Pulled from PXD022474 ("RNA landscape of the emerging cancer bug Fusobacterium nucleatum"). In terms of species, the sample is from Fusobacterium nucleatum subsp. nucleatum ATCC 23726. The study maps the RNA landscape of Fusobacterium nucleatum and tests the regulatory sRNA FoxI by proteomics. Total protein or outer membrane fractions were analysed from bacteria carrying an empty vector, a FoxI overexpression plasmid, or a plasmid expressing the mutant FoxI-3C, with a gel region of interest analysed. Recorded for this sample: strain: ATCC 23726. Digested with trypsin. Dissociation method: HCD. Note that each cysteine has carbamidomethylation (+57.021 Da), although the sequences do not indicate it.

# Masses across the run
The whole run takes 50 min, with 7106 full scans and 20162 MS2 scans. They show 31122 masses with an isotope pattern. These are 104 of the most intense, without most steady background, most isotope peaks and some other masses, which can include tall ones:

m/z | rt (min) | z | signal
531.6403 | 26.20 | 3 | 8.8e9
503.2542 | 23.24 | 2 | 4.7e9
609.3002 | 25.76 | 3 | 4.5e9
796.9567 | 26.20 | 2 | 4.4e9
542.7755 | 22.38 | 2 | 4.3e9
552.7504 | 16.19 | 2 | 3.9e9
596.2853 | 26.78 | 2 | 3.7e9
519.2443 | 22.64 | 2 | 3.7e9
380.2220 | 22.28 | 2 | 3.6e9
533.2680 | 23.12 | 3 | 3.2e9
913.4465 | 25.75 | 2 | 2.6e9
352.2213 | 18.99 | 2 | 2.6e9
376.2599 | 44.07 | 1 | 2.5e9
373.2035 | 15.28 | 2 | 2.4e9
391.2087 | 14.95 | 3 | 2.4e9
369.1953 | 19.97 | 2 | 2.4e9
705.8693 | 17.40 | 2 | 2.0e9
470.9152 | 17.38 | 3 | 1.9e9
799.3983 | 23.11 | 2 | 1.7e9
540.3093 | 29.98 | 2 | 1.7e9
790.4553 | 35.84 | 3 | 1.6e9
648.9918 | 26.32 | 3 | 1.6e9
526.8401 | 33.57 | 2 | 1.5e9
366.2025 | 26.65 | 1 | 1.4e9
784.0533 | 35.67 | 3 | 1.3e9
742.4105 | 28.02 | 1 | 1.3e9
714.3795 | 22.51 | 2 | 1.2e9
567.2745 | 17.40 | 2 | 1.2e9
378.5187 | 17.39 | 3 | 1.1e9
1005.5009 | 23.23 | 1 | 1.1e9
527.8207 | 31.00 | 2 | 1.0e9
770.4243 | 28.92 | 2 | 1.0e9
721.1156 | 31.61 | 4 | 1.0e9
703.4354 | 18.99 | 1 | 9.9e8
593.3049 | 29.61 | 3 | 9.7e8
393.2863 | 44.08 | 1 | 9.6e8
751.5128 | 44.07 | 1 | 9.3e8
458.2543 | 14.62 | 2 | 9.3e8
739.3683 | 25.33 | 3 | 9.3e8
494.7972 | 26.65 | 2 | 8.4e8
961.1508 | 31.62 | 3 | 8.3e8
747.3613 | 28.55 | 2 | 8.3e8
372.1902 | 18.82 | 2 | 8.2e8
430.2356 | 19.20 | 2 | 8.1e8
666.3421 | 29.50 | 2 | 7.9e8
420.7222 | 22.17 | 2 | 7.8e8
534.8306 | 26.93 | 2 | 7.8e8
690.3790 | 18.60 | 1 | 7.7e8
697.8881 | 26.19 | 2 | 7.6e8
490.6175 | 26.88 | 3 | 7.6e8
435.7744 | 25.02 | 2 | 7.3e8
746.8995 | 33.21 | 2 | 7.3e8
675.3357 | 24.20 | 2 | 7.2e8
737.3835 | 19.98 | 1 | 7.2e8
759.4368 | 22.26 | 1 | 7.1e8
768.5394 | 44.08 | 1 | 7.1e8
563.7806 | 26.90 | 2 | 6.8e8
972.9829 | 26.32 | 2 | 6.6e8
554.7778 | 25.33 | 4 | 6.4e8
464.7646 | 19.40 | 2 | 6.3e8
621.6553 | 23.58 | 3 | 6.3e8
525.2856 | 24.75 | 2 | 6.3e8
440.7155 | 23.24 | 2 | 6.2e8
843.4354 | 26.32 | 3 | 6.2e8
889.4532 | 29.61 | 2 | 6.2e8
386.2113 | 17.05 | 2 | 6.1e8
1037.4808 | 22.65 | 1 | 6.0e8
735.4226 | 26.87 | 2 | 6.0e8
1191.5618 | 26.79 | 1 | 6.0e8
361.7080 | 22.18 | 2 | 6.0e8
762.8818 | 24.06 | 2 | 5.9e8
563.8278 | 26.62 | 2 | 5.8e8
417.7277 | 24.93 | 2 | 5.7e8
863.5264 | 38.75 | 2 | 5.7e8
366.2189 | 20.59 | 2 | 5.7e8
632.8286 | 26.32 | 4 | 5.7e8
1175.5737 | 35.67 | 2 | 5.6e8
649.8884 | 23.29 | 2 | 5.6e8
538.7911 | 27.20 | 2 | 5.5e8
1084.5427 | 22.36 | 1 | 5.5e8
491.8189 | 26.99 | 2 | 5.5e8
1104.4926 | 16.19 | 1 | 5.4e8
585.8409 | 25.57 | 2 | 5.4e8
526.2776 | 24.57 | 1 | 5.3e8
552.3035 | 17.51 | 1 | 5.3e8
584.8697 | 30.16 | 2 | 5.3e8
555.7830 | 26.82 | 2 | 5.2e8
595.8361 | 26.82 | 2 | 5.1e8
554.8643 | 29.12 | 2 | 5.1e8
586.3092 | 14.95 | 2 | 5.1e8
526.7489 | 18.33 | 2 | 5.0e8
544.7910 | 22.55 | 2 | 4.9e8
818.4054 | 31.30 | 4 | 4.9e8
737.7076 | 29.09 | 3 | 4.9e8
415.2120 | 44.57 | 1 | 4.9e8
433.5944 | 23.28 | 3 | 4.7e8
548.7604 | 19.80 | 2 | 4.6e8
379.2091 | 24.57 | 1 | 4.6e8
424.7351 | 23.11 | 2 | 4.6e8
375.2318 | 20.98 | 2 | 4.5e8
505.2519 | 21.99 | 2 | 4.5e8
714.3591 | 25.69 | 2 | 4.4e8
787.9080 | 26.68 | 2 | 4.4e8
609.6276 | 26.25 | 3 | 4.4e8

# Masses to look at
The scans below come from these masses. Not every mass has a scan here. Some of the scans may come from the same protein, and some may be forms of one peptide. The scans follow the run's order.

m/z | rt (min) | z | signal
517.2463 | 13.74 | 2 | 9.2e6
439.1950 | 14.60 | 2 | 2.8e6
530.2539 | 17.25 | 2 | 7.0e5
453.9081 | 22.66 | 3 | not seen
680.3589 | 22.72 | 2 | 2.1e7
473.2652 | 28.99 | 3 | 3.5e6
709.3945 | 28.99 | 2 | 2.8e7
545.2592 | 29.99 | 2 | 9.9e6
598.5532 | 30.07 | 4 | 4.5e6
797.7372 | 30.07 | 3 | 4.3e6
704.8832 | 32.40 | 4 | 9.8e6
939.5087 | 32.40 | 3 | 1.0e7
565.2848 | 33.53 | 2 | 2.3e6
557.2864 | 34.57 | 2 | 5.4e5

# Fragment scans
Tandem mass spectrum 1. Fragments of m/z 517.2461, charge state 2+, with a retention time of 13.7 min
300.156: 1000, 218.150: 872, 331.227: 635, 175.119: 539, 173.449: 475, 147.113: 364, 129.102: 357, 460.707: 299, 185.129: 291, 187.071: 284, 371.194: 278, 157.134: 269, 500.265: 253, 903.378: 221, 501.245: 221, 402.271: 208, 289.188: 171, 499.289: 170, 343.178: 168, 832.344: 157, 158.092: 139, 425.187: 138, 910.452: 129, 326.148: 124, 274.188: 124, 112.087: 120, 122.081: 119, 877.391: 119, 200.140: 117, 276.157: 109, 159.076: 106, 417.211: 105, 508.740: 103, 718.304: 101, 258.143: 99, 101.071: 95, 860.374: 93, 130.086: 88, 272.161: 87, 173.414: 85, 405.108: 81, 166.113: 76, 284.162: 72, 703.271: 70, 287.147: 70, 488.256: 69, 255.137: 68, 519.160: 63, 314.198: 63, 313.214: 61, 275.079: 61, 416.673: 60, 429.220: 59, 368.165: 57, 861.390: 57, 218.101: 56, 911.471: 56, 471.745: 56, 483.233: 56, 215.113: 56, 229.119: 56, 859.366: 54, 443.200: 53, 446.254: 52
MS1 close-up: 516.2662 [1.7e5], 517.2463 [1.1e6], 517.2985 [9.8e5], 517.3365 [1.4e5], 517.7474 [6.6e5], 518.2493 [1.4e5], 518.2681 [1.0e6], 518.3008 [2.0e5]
Candidate: IANCEDRR (95%)
Protein: Aspartate--ammonia ligase (asnA, P58824)
Peak labels:
* 112.087 = immonium R-NH3
* 157.134 = a2
* 158.092 = y1-NH3
* 175.119 = y1
* 185.129 = b2
* 314.198 = y2-NH3
* 368.165 = y5^2+
* 405.108 = int. CED
* 416.673 = y6-NH3^2+
* 425.187 = y6^2+
* 429.220 = y3-NH3
* 446.254 = y3
* 460.707 = y7^2+
* 508.740 = precursor-NH3^2+
* 703.271 = b6
* 718.304 = y5-NH3
* 832.344 = y6-NH3
* 859.366 = b7
* 903.378 = y7-NH3

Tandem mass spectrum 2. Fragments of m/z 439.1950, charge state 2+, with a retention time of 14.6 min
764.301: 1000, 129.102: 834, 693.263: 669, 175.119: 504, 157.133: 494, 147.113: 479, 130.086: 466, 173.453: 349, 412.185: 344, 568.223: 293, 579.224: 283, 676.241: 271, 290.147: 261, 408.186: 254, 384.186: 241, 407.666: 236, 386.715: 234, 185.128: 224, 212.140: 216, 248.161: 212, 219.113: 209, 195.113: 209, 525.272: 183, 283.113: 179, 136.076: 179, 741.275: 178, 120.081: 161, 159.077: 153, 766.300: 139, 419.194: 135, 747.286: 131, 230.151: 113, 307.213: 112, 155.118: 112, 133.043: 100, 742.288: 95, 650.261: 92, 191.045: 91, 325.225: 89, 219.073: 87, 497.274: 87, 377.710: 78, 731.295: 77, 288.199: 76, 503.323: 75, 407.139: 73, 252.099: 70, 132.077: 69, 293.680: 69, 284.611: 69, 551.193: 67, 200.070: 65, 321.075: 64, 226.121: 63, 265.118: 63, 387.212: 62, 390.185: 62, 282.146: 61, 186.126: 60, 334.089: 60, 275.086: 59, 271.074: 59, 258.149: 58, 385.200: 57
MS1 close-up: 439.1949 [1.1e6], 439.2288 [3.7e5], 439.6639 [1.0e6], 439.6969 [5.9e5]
Relative to scan 1, the neutral mass is about 156.10 Da lighter. Recurring here: that scan's b2 and y1. Shifted by that mass: that scan's y3 to 290.147 (y2 here).
Candidate: IANCEDR (99%)
Protein: Aspartate--ammonia ligase (asnA, P58824)
Peak labels:
* 133.043 = immonium C(cam)
* 157.133 = a2
* 175.119 = y1
* 185.128 = b2
* 282.146 = b3-NH3
* 290.147 = y2
* 419.194 = y3
* 579.224 = y4
* 676.241 = y5-NH3
* 693.263 = y5
* 747.286 = y6-NH3
* 764.301 = y6

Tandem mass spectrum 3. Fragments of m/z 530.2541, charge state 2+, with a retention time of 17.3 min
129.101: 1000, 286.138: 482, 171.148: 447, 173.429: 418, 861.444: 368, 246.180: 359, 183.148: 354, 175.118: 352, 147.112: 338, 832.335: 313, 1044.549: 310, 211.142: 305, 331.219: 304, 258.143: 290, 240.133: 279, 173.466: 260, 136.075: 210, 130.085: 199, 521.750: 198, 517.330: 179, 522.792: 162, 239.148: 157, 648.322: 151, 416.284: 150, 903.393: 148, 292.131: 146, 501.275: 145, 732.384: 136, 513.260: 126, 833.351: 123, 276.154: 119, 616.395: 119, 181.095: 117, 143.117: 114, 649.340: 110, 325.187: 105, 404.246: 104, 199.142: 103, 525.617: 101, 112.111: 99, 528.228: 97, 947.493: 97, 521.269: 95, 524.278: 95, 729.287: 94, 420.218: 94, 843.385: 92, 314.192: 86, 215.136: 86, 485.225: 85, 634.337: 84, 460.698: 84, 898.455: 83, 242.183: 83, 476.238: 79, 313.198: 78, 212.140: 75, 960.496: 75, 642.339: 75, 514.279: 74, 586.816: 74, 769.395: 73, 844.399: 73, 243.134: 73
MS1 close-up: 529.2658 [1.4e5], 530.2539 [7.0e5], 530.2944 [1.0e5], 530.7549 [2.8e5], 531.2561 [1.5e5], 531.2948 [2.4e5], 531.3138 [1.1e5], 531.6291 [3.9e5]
Compared with scan 1, the neutral mass is about 26.02 Da heavier. Shared peaks include that scan's y1 and y7^2+. Shifted by that mass: that scan's b2 to 211.142, b6 to 729.287.
Candidate: [Delta:H(2)C(2)]-IANCEDRR (85%)
Protein: Aspartate--ammonia ligase (asnA, P58824)
Peak labels:
* 112.111 = a1
* 175.118 = y1
* 183.148 = a2
* 211.142 = b2
* 314.192 = y2-NH3
* 325.187 = b3
* 331.219 = y2
* 460.698 = y7^2+
* 485.225 = b4
* 521.750 = precursor-NH3^2+
* 729.287 = b6
* 832.335 = y6-NH3

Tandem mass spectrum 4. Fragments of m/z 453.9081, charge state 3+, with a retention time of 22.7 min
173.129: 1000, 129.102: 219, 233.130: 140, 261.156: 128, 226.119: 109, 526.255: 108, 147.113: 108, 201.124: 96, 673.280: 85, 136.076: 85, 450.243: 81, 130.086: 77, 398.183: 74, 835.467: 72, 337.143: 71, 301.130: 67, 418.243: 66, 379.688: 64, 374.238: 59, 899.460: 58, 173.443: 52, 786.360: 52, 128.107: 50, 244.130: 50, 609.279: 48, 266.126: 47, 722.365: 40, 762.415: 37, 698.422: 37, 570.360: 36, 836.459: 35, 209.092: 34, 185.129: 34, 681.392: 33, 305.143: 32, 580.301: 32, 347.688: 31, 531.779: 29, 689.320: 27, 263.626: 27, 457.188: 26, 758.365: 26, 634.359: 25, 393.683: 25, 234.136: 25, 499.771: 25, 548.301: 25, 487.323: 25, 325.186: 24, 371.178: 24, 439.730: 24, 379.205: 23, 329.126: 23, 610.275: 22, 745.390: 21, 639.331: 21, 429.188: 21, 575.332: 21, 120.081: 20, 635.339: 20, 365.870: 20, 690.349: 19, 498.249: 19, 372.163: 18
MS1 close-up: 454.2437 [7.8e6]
Candidate: SLPYHQM[Oxidation]ILNK (99%)
Protein: Aspartate--ammonia ligase (asnA, P58824)
Peak labels:
* 129.102 = y1-H2O
* 130.086 = y1-NH3
* 136.076 = immonium Y
* 147.113 = y1
* 173.129 = a2
* 201.124 = b2
* 244.130 = y2-NH3
* 261.156 = y2
* 266.126 = int. HQ
* 301.130 = int. YH
* 374.238 = y3
* 398.183 = int. PYH
* 418.243 = y7-CH4SO^2+
* 429.188 = int. YHQ
* 450.243 = y7^2+
* 487.323 = y4
* 499.771 = y8-CH4SO^2+
* 531.779 = y8^2+
* 548.301 = y9-CH4SO^2+
* 570.360 = y5-CH4SO
* 580.301 = y9^2+
* 634.359 = y5
* 673.280 = int. PYHQM[Oxidation]
* 698.422 = y6-CH4SO
* 745.390 = y6-NH3
* 762.415 = y6
* 786.360 = int. PYHQM[Oxidation]I

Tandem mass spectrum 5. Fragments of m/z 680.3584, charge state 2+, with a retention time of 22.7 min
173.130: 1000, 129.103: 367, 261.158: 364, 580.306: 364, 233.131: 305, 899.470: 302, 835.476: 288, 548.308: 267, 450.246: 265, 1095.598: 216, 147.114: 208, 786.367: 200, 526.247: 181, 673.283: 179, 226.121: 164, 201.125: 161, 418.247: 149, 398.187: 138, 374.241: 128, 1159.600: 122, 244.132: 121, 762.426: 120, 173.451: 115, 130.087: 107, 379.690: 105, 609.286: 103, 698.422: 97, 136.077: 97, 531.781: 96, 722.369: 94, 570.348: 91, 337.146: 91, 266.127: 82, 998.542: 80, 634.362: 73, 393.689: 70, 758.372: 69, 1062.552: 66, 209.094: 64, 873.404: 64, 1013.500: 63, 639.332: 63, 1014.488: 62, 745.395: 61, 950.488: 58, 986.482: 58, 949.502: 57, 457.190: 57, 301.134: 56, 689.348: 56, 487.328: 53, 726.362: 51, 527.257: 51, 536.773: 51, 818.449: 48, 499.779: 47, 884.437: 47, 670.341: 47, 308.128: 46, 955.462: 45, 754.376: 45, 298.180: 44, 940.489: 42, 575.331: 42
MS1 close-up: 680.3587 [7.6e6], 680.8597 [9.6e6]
Same neutral mass as scan 4, in a different charge state and at about the same time. Recurring here: that scan's y2, y3, y4, y5, y6, y7^2+, y8^2+ and y9^2+.
Candidate: SLPYHQM[Oxidation]ILNK (99%)
Protein: Aspartate--ammonia ligase (asnA, P58824)
Peak labels:
* 129.103 = y1-H2O
* 130.087 = y1-NH3
* 136.077 = immonium Y
* 147.114 = y1
* 173.130 = a2
* 201.125 = b2
* 244.132 = y2-NH3
* 261.158 = y2
* 266.127 = int. HQ
* 298.180 = b3
* 301.134 = int. YH
* 374.241 = y3
* 398.187 = int. PYH
* 418.247 = y7-CH4SO^2+
* 450.246 = y7^2+
* 487.328 = y4
* 499.779 = y8-CH4SO^2+
* 526.247 = int. PYHQ
* 531.781 = y8^2+
* 548.308 = y9-CH4SO^2+
* 580.306 = y9^2+
* 634.362 = y5
* 673.283 = int. PYHQM[Oxidation]
* 698.422 = y6-CH4SO
* 726.362 = b6
* 745.395 = y6-NH3
* 762.426 = y6
* 786.367 = int. PYHQM[Oxidation]I
* 873.404 = b7
* 986.482 = b8
* 1062.552 = y8
* 1095.598 = y9-CH4SO
* 1159.600 = y9

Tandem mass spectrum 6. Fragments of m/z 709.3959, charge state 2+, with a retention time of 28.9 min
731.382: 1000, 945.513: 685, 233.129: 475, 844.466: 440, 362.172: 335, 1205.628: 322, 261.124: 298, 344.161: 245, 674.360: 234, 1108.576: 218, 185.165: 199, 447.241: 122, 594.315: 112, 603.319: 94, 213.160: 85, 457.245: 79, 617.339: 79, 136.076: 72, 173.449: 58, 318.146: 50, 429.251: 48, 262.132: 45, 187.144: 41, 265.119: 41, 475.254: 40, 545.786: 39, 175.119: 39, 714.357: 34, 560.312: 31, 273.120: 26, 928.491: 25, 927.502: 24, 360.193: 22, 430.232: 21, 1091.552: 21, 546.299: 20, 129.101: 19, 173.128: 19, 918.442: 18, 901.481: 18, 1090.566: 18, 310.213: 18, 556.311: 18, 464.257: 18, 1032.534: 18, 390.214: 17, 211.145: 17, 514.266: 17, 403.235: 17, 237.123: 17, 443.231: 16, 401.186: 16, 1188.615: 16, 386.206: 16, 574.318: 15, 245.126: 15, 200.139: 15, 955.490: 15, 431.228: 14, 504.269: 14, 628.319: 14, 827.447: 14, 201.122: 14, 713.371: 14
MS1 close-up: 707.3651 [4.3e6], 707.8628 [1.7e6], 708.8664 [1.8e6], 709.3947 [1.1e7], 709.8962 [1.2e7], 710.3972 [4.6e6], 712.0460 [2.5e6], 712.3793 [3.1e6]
Candidate: VLPYTIGGGIGQSR (99%)
Protein: Aspartate--ammonia ligase (asnA, P58824)
Peak labels:
* 136.076 = immonium Y
* 175.119 = y1
* 185.165 = a2
* 211.145 = int. LP
* 213.160 = b2
* 233.129 = int. PY-CO
* 237.123 = int. YT-CO
* 245.126 = y2-NH3
* 261.124 = int. PY
* 265.119 = int. YT
* 273.120 = int. GQS
* 310.213 = b3
* 344.161 = int. PYT-H2O
* 362.172 = int. PYT
* 386.206 = int. IGQS
* 390.214 = y3
* 464.257 = y10-H2O^2+
* 475.254 = int. LPYT
* 545.786 = y11-H2O^2+
* 556.311 = b5-H2O
* 560.312 = y5
* 574.318 = b5
* 594.315 = y12-H2O^2+
* 603.319 = y12^2+
* 617.339 = y6
* 674.360 = y7
* 713.371 = y8-H2O
* 714.357 = y8-NH3
* 731.382 = y8
* 827.447 = y9-NH3
* 844.466 = y9
* 927.502 = y10-H2O
* 928.491 = y10-NH3
* 945.513 = y10
* 1090.566 = y11-H2O
* 1091.552 = y11-NH3
* 1108.576 = y11
* 1188.615 = y12-NH3
* 1205.628 = y12

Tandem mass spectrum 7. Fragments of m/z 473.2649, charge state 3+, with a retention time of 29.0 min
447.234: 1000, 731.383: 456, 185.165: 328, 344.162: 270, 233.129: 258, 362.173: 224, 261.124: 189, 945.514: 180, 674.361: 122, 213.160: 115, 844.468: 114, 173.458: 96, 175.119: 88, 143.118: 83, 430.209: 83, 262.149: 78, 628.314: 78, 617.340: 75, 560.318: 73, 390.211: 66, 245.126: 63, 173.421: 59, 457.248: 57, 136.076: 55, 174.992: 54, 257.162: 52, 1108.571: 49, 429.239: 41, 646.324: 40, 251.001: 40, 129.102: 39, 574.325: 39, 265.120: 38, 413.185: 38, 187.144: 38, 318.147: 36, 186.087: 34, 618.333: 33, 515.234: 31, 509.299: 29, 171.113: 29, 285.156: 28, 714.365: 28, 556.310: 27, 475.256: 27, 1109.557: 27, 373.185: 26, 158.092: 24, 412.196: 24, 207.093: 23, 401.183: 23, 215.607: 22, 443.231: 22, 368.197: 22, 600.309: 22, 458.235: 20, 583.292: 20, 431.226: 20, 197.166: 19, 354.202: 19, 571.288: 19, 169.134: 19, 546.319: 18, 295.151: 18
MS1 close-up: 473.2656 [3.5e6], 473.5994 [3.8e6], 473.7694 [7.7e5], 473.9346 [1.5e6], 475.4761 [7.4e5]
The same neutral mass as scan 6, in a different charge state and at about the same time. Shared peaks include that scan's y3, y5, y6, y7, y8, y9, y10 and y11.
Candidate: VLPYTIGGGIGQSR (99%)
Protein: Aspartate--ammonia ligase (asnA, P58824)
Peak labels:
* 136.076 = immonium Y
* 143.118 = int. IG-CO
* 158.092 = y1-NH3
* 171.113 = int. IG
* 175.119 = y1
* 185.165 = a2
* 186.087 = int. GQ
* 213.160 = b2
* 215.607 = y4-NH3^2+
* 233.129 = int. PY-CO
* 245.126 = y2-NH3
* 261.124 = int. PY
* 262.149 = y2
* 265.120 = int. YT
* 285.156 = int. IGGG
* 344.162 = int. PYT-H2O
* 362.173 = int. PYT
* 373.185 = y3-NH3
* 390.211 = y3
* 430.209 = y4-NH3
* 447.234 = y4
* 475.256 = int. LPYT
* 556.310 = b5-H2O
* 560.318 = y5
* 574.325 = b5
* 600.309 = y6-NH3
* 617.340 = y6
* 674.361 = y7
* 731.383 = y8
* 844.468 = y9
* 945.514 = y10
* 1108.571 = y11

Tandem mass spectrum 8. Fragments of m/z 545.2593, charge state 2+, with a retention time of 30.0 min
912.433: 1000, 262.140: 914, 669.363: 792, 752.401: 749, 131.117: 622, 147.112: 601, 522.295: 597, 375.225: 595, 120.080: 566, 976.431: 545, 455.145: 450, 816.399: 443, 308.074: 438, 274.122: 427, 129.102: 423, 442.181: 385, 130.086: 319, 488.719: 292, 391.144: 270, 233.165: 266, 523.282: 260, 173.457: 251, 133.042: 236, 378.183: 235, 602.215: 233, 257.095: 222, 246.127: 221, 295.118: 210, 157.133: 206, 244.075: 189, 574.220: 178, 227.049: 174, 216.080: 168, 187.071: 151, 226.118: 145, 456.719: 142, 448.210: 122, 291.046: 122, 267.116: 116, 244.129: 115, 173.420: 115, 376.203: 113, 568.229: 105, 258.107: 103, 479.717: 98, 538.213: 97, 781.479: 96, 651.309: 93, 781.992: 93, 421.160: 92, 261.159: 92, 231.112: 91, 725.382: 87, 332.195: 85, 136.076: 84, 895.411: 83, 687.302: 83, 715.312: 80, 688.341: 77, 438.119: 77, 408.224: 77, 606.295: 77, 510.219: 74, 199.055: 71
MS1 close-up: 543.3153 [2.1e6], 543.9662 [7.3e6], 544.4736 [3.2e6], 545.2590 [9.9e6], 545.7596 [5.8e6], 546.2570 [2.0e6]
Candidate: ICM[Oxidation]FFLDK (99%)
Protein: Aspartate--ammonia ligase (asnA, P58824)
Peak labels:
* 120.080 = immonium F
* 129.102 = y1-H2O
* 130.086 = y1-NH3
* 133.042 = immonium C(cam)
* 147.112 = y1
* 233.165 = int. FL-CO
* 244.129 = y2-H2O
* 246.127 = a2
* 261.159 = int. FL
* 262.140 = y2
* 274.122 = b2
* 308.074 = int. CM[Oxidation]
* 375.225 = y3
* 421.160 = b3
* 442.181 = int. M[Oxidation]FF
* 455.145 = int. CM[Oxidation]F
* 456.719 = y7-CH4SO^2+
* 479.717 = y7-H2O^2+
* 488.719 = y7^2+
* 522.295 = y4
* 568.229 = b4
* 602.215 = int. CM[Oxidation]FF
* 669.363 = y5
* 752.401 = y6-CH4SO
* 816.399 = y6
* 912.433 = y7-CH4SO
* 976.431 = y7

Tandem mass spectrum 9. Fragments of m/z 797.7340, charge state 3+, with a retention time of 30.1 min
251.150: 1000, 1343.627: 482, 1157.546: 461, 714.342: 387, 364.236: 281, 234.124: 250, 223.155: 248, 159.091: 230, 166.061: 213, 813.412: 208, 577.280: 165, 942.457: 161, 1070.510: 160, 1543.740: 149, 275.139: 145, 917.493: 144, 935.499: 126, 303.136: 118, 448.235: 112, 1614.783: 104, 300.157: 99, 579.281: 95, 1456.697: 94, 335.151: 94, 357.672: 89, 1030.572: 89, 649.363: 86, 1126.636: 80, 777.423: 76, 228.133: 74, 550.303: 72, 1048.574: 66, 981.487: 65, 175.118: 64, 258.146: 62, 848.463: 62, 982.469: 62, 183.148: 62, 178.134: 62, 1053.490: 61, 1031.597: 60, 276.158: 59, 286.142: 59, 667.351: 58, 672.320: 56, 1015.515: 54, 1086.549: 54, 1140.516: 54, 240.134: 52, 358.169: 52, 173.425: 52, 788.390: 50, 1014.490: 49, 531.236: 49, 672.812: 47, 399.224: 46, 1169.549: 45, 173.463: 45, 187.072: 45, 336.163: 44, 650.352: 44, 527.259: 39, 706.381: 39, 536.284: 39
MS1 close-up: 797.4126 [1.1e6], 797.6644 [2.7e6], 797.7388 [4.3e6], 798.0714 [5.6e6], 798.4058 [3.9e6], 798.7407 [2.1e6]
Candidate: LHIGEVQASIWSQEVHEICR (99%)
Protein: Aspartate--ammonia ligase (asnA, P58824)
Peak labels:
* 159.091 = immonium W
* 175.118 = y1
* 187.072 = int. GE
* 223.155 = a2
* 228.133 = int. VQ
* 251.150 = b2
* 286.142 = int. GEV
* 300.157 = int. IGE
* 335.151 = y2
* 357.672 = y5^2+
* 364.236 = b3
* 399.224 = int. IGEV
* 448.235 = y3
* 550.303 = b5
* 577.280 = y4
* 579.281 = y9^2+
* 649.363 = b6
* 672.320 = y10^2+
* 714.342 = y5
* 777.423 = b7
* 813.412 = y6
* 848.463 = b8
* 917.493 = b9-H2O
* 935.499 = b9
* 942.457 = y7
* 1014.490 = y17^2+
* 1030.572 = b10-H2O
* 1048.574 = b10
* 1053.490 = y8-NH3
* 1070.510 = y8
* 1140.516 = y9-NH3
* 1157.546 = y9
* 1343.627 = y10
* 1456.697 = y11
* 1543.740 = y12
* 1614.783 = y13

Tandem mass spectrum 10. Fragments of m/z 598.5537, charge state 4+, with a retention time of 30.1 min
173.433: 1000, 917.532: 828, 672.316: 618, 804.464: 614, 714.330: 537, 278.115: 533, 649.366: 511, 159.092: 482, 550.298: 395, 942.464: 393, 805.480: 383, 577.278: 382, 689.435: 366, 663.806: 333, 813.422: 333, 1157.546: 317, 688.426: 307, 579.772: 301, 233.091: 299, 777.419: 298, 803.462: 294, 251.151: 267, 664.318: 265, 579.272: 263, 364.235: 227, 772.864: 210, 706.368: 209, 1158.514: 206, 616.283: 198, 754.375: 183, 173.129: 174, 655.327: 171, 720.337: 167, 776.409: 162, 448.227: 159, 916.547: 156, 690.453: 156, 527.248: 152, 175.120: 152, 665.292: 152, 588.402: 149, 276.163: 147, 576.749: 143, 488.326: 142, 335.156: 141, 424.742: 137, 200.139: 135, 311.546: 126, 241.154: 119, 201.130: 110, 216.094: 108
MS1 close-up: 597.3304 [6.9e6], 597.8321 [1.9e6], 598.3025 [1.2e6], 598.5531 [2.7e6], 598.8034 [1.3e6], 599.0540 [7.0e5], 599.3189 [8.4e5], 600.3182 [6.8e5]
Same neutral mass as scan 9, in a different charge state and at about the same time. The peaks in common include that scan's y1, y3, y4, y5, y7, y9, y9^2+ and y10^2+.
Candidate: LHIGEVQASIWSQEVHEICR (99%)
Protein: Aspartate--ammonia ligase (asnA, P58824)
Peak labels:
* 159.092 = immonium W
* 175.120 = y1
* 251.151 = b2
* 364.235 = b3
* 424.742 = b8^2+
* 448.227 = y3
* 527.248 = y8-NH3^2+
* 550.298 = b5
* 577.278 = y4
* 579.272 = y9^2+
* 579.772 = y9^2+ isotope
* 649.366 = b6
* 663.806 = y10-NH3^2+
* 672.316 = y10^2+
* 714.330 = y5
* 720.337 = y11-NH3^2+
* 777.419 = b7
* 942.464 = y7
* 1157.546 = y9

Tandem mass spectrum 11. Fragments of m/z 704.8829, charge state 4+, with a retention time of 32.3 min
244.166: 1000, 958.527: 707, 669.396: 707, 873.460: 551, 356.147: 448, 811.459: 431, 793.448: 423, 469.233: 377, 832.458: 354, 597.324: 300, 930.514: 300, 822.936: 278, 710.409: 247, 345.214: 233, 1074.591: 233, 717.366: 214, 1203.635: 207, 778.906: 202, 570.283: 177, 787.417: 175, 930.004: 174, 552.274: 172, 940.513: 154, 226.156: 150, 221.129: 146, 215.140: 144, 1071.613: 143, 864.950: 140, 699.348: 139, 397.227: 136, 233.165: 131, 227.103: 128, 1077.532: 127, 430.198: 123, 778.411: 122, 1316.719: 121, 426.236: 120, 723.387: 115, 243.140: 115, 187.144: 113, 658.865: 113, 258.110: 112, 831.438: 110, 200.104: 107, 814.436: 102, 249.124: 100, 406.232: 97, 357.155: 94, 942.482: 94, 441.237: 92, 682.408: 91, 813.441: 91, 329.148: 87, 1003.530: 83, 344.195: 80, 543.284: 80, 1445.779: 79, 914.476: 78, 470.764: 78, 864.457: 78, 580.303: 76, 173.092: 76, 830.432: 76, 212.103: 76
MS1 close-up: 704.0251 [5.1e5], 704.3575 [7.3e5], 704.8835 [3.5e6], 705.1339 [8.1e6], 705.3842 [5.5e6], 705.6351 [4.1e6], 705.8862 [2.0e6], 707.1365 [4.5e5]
Candidate: KLPEEITFITAQELENKYPNLTPK (99%)
Protein: Aspartate--ammonia ligase (asnA, P58824)
Peak labels:
* 173.092 = int. TA
* 187.144 = int. IT-CO
* 200.104 = int. AQ
* 212.103 = int. PN
* 215.140 = int. IT
* 221.129 = int. TF-CO
* 226.156 = y2-H2O
* 227.103 = int. PE
* 244.166 = y2
* 249.124 = int. TF
* 258.110 = int. QE
* 329.148 = int. AQE
* 345.214 = y3
* 356.147 = int. PEE
* 397.227 = b7-H2O^2+
* 406.232 = b7^2+
* 426.236 = int. PNLT
* 469.233 = int. LPEE
* 470.764 = b8-H2O^2+
* 580.303 = b5-NH3
* 597.324 = b5
* 658.865 = y11^2+
* 669.396 = y6
* 710.409 = b6
* 723.387 = y12^2+
* 778.411 = y13-H2O^2+
* 778.906 = y13-NH3^2+
* 787.417 = y13^2+
* 793.448 = b7-H2O
* 811.459 = b7
* 822.936 = y14^2+
* 832.458 = y7
* 864.457 = y15-H2O^2+
* 864.950 = y15-NH3^2+
* 873.460 = y15^2+
* 930.004 = y16^2+
* 940.513 = b8-H2O
* 958.527 = b8
* 1003.530 = y17^2+
* 1071.613 = b9
* 1074.591 = y9
* 1203.635 = y10
* 1316.719 = y11
* 1445.779 = y12

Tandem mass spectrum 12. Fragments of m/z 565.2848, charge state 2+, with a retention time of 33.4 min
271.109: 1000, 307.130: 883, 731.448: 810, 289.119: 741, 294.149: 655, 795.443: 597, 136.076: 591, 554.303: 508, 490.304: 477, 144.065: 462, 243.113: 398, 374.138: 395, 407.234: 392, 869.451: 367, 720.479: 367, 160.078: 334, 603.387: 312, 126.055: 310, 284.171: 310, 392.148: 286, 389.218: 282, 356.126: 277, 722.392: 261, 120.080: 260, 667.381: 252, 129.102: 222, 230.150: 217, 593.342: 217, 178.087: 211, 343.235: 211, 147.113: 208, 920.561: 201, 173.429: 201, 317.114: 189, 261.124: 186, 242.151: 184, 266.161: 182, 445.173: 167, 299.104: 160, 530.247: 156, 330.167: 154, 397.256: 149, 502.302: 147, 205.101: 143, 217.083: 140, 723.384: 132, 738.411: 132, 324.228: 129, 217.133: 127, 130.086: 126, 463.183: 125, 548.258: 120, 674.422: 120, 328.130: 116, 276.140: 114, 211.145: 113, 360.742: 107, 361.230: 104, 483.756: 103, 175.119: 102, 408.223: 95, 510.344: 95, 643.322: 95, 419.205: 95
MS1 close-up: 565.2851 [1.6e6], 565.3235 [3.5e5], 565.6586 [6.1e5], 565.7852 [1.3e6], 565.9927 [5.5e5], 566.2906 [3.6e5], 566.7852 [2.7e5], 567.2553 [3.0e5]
Candidate: [Acetyl]-EYGAIFLM[Oxidation]K (70%)
Protein: Aspartate--ammonia ligase (asnA, P58824), if the peptide is right
Peak labels:
* 120.080 = immonium F
* 129.102 = y1-H2O
* 130.086 = y1-NH3
* 136.076 = immonium Y
* 144.065 = a1
* 147.113 = y1
* 230.150 = y2-CH4SO
* 242.151 = int. GAI
* 276.140 = y2-H2O
* 294.149 = y2
* 307.130 = a2
* 317.114 = b2-H2O
* 343.235 = y3-CH4SO
* 374.138 = b3-H2O
* 389.218 = int. GAIF
* 392.148 = b3
* 407.234 = y3
* 445.173 = b4-H2O
* 463.183 = b4
* 490.304 = y4-CH4SO
* 554.303 = y4
* 603.387 = y5-CH4SO
* 667.381 = y5
* 674.422 = y6-CH4SO
* 731.448 = y7-CH4SO
* 738.411 = y6
* 795.443 = y7

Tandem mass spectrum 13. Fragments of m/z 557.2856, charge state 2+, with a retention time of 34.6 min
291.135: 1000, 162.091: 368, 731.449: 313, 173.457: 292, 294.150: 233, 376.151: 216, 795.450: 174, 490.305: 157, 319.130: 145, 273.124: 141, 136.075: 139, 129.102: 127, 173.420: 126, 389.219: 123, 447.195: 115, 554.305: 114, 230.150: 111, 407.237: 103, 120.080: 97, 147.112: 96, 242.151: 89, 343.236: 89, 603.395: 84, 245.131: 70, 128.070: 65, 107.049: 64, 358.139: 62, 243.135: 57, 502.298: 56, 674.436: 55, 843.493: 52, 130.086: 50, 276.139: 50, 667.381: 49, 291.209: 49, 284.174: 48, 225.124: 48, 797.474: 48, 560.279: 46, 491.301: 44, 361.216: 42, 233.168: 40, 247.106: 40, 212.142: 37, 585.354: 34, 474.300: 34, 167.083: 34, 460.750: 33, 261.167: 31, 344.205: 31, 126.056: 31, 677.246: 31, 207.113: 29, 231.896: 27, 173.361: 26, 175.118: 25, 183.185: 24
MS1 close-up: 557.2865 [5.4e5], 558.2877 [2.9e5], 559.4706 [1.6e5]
Candidate: [Delta:H(2)C(2)]-EYGAIFLM[Oxidation]K (90%)
Protein: Aspartate--ammonia ligase (asnA, P58824)
Peak labels:
* 120.080 = immonium F
* 128.070 = a1
* 129.102 = y1-H2O
* 130.086 = y1-NH3
* 136.075 = immonium Y
* 147.112 = y1
* 230.150 = y2-CH4SO
* 242.151 = int. GAI
* 276.139 = y2-H2O
* 291.135 = a2
* 294.150 = y2
* 319.130 = b2
* 343.236 = y3-CH4SO
* 358.139 = b3-H2O
* 376.151 = b3
* 389.219 = int. GAIF
* 407.237 = y3
* 447.195 = b4
* 490.305 = y4-CH4SO
* 554.305 = y4
* 560.279 = b5
* 667.381 = y5
* 731.449 = y7-CH4SO
* 795.450 = y7

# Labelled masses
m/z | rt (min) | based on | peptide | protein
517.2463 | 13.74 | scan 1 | IANCEDRR | asnA
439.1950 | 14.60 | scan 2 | IANCEDR | asnA
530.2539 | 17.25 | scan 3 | [Delta:H(2)C(2)]-IANCEDRR | asnA
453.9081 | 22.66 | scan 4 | SLPYHQM[Oxidation]ILNK | asnA
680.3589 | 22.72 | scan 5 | SLPYHQM[Oxidation]ILNK | asnA
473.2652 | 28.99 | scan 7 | VLPYTIGGGIGQSR | asnA
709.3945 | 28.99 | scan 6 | VLPYTIGGGIGQSR | asnA
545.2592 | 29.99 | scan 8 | ICM[Oxidation]FFLDK | asnA
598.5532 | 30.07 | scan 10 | LHIGEVQASIWSQEVHEICR | asnA
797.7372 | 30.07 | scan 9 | LHIGEVQASIWSQEVHEICR | asnA
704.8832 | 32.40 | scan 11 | KLPEEITFITAQELENKYPNLTPK | asnA
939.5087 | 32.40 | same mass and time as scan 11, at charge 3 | KLPEEITFITAQELENKYPNLTPK | asnA
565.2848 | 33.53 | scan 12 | [Acetyl]-EYGAIFLM[Oxidation]K (uncertain) | asnA, if the peptide is right
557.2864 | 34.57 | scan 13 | [Delta:H(2)C(2)]-EYGAIFLM[Oxidation]K | asnA

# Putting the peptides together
- Scans 1, 2, 3, 4, 5, 6, 7, 8, 9, 10, 11 and 13: 8 peptides of Aspartate--ammonia ligase (asnA, P58824). These scans cover residues 162-185, 194-202 and 260-320 of its 327 residues. Scan 12 may belong here too.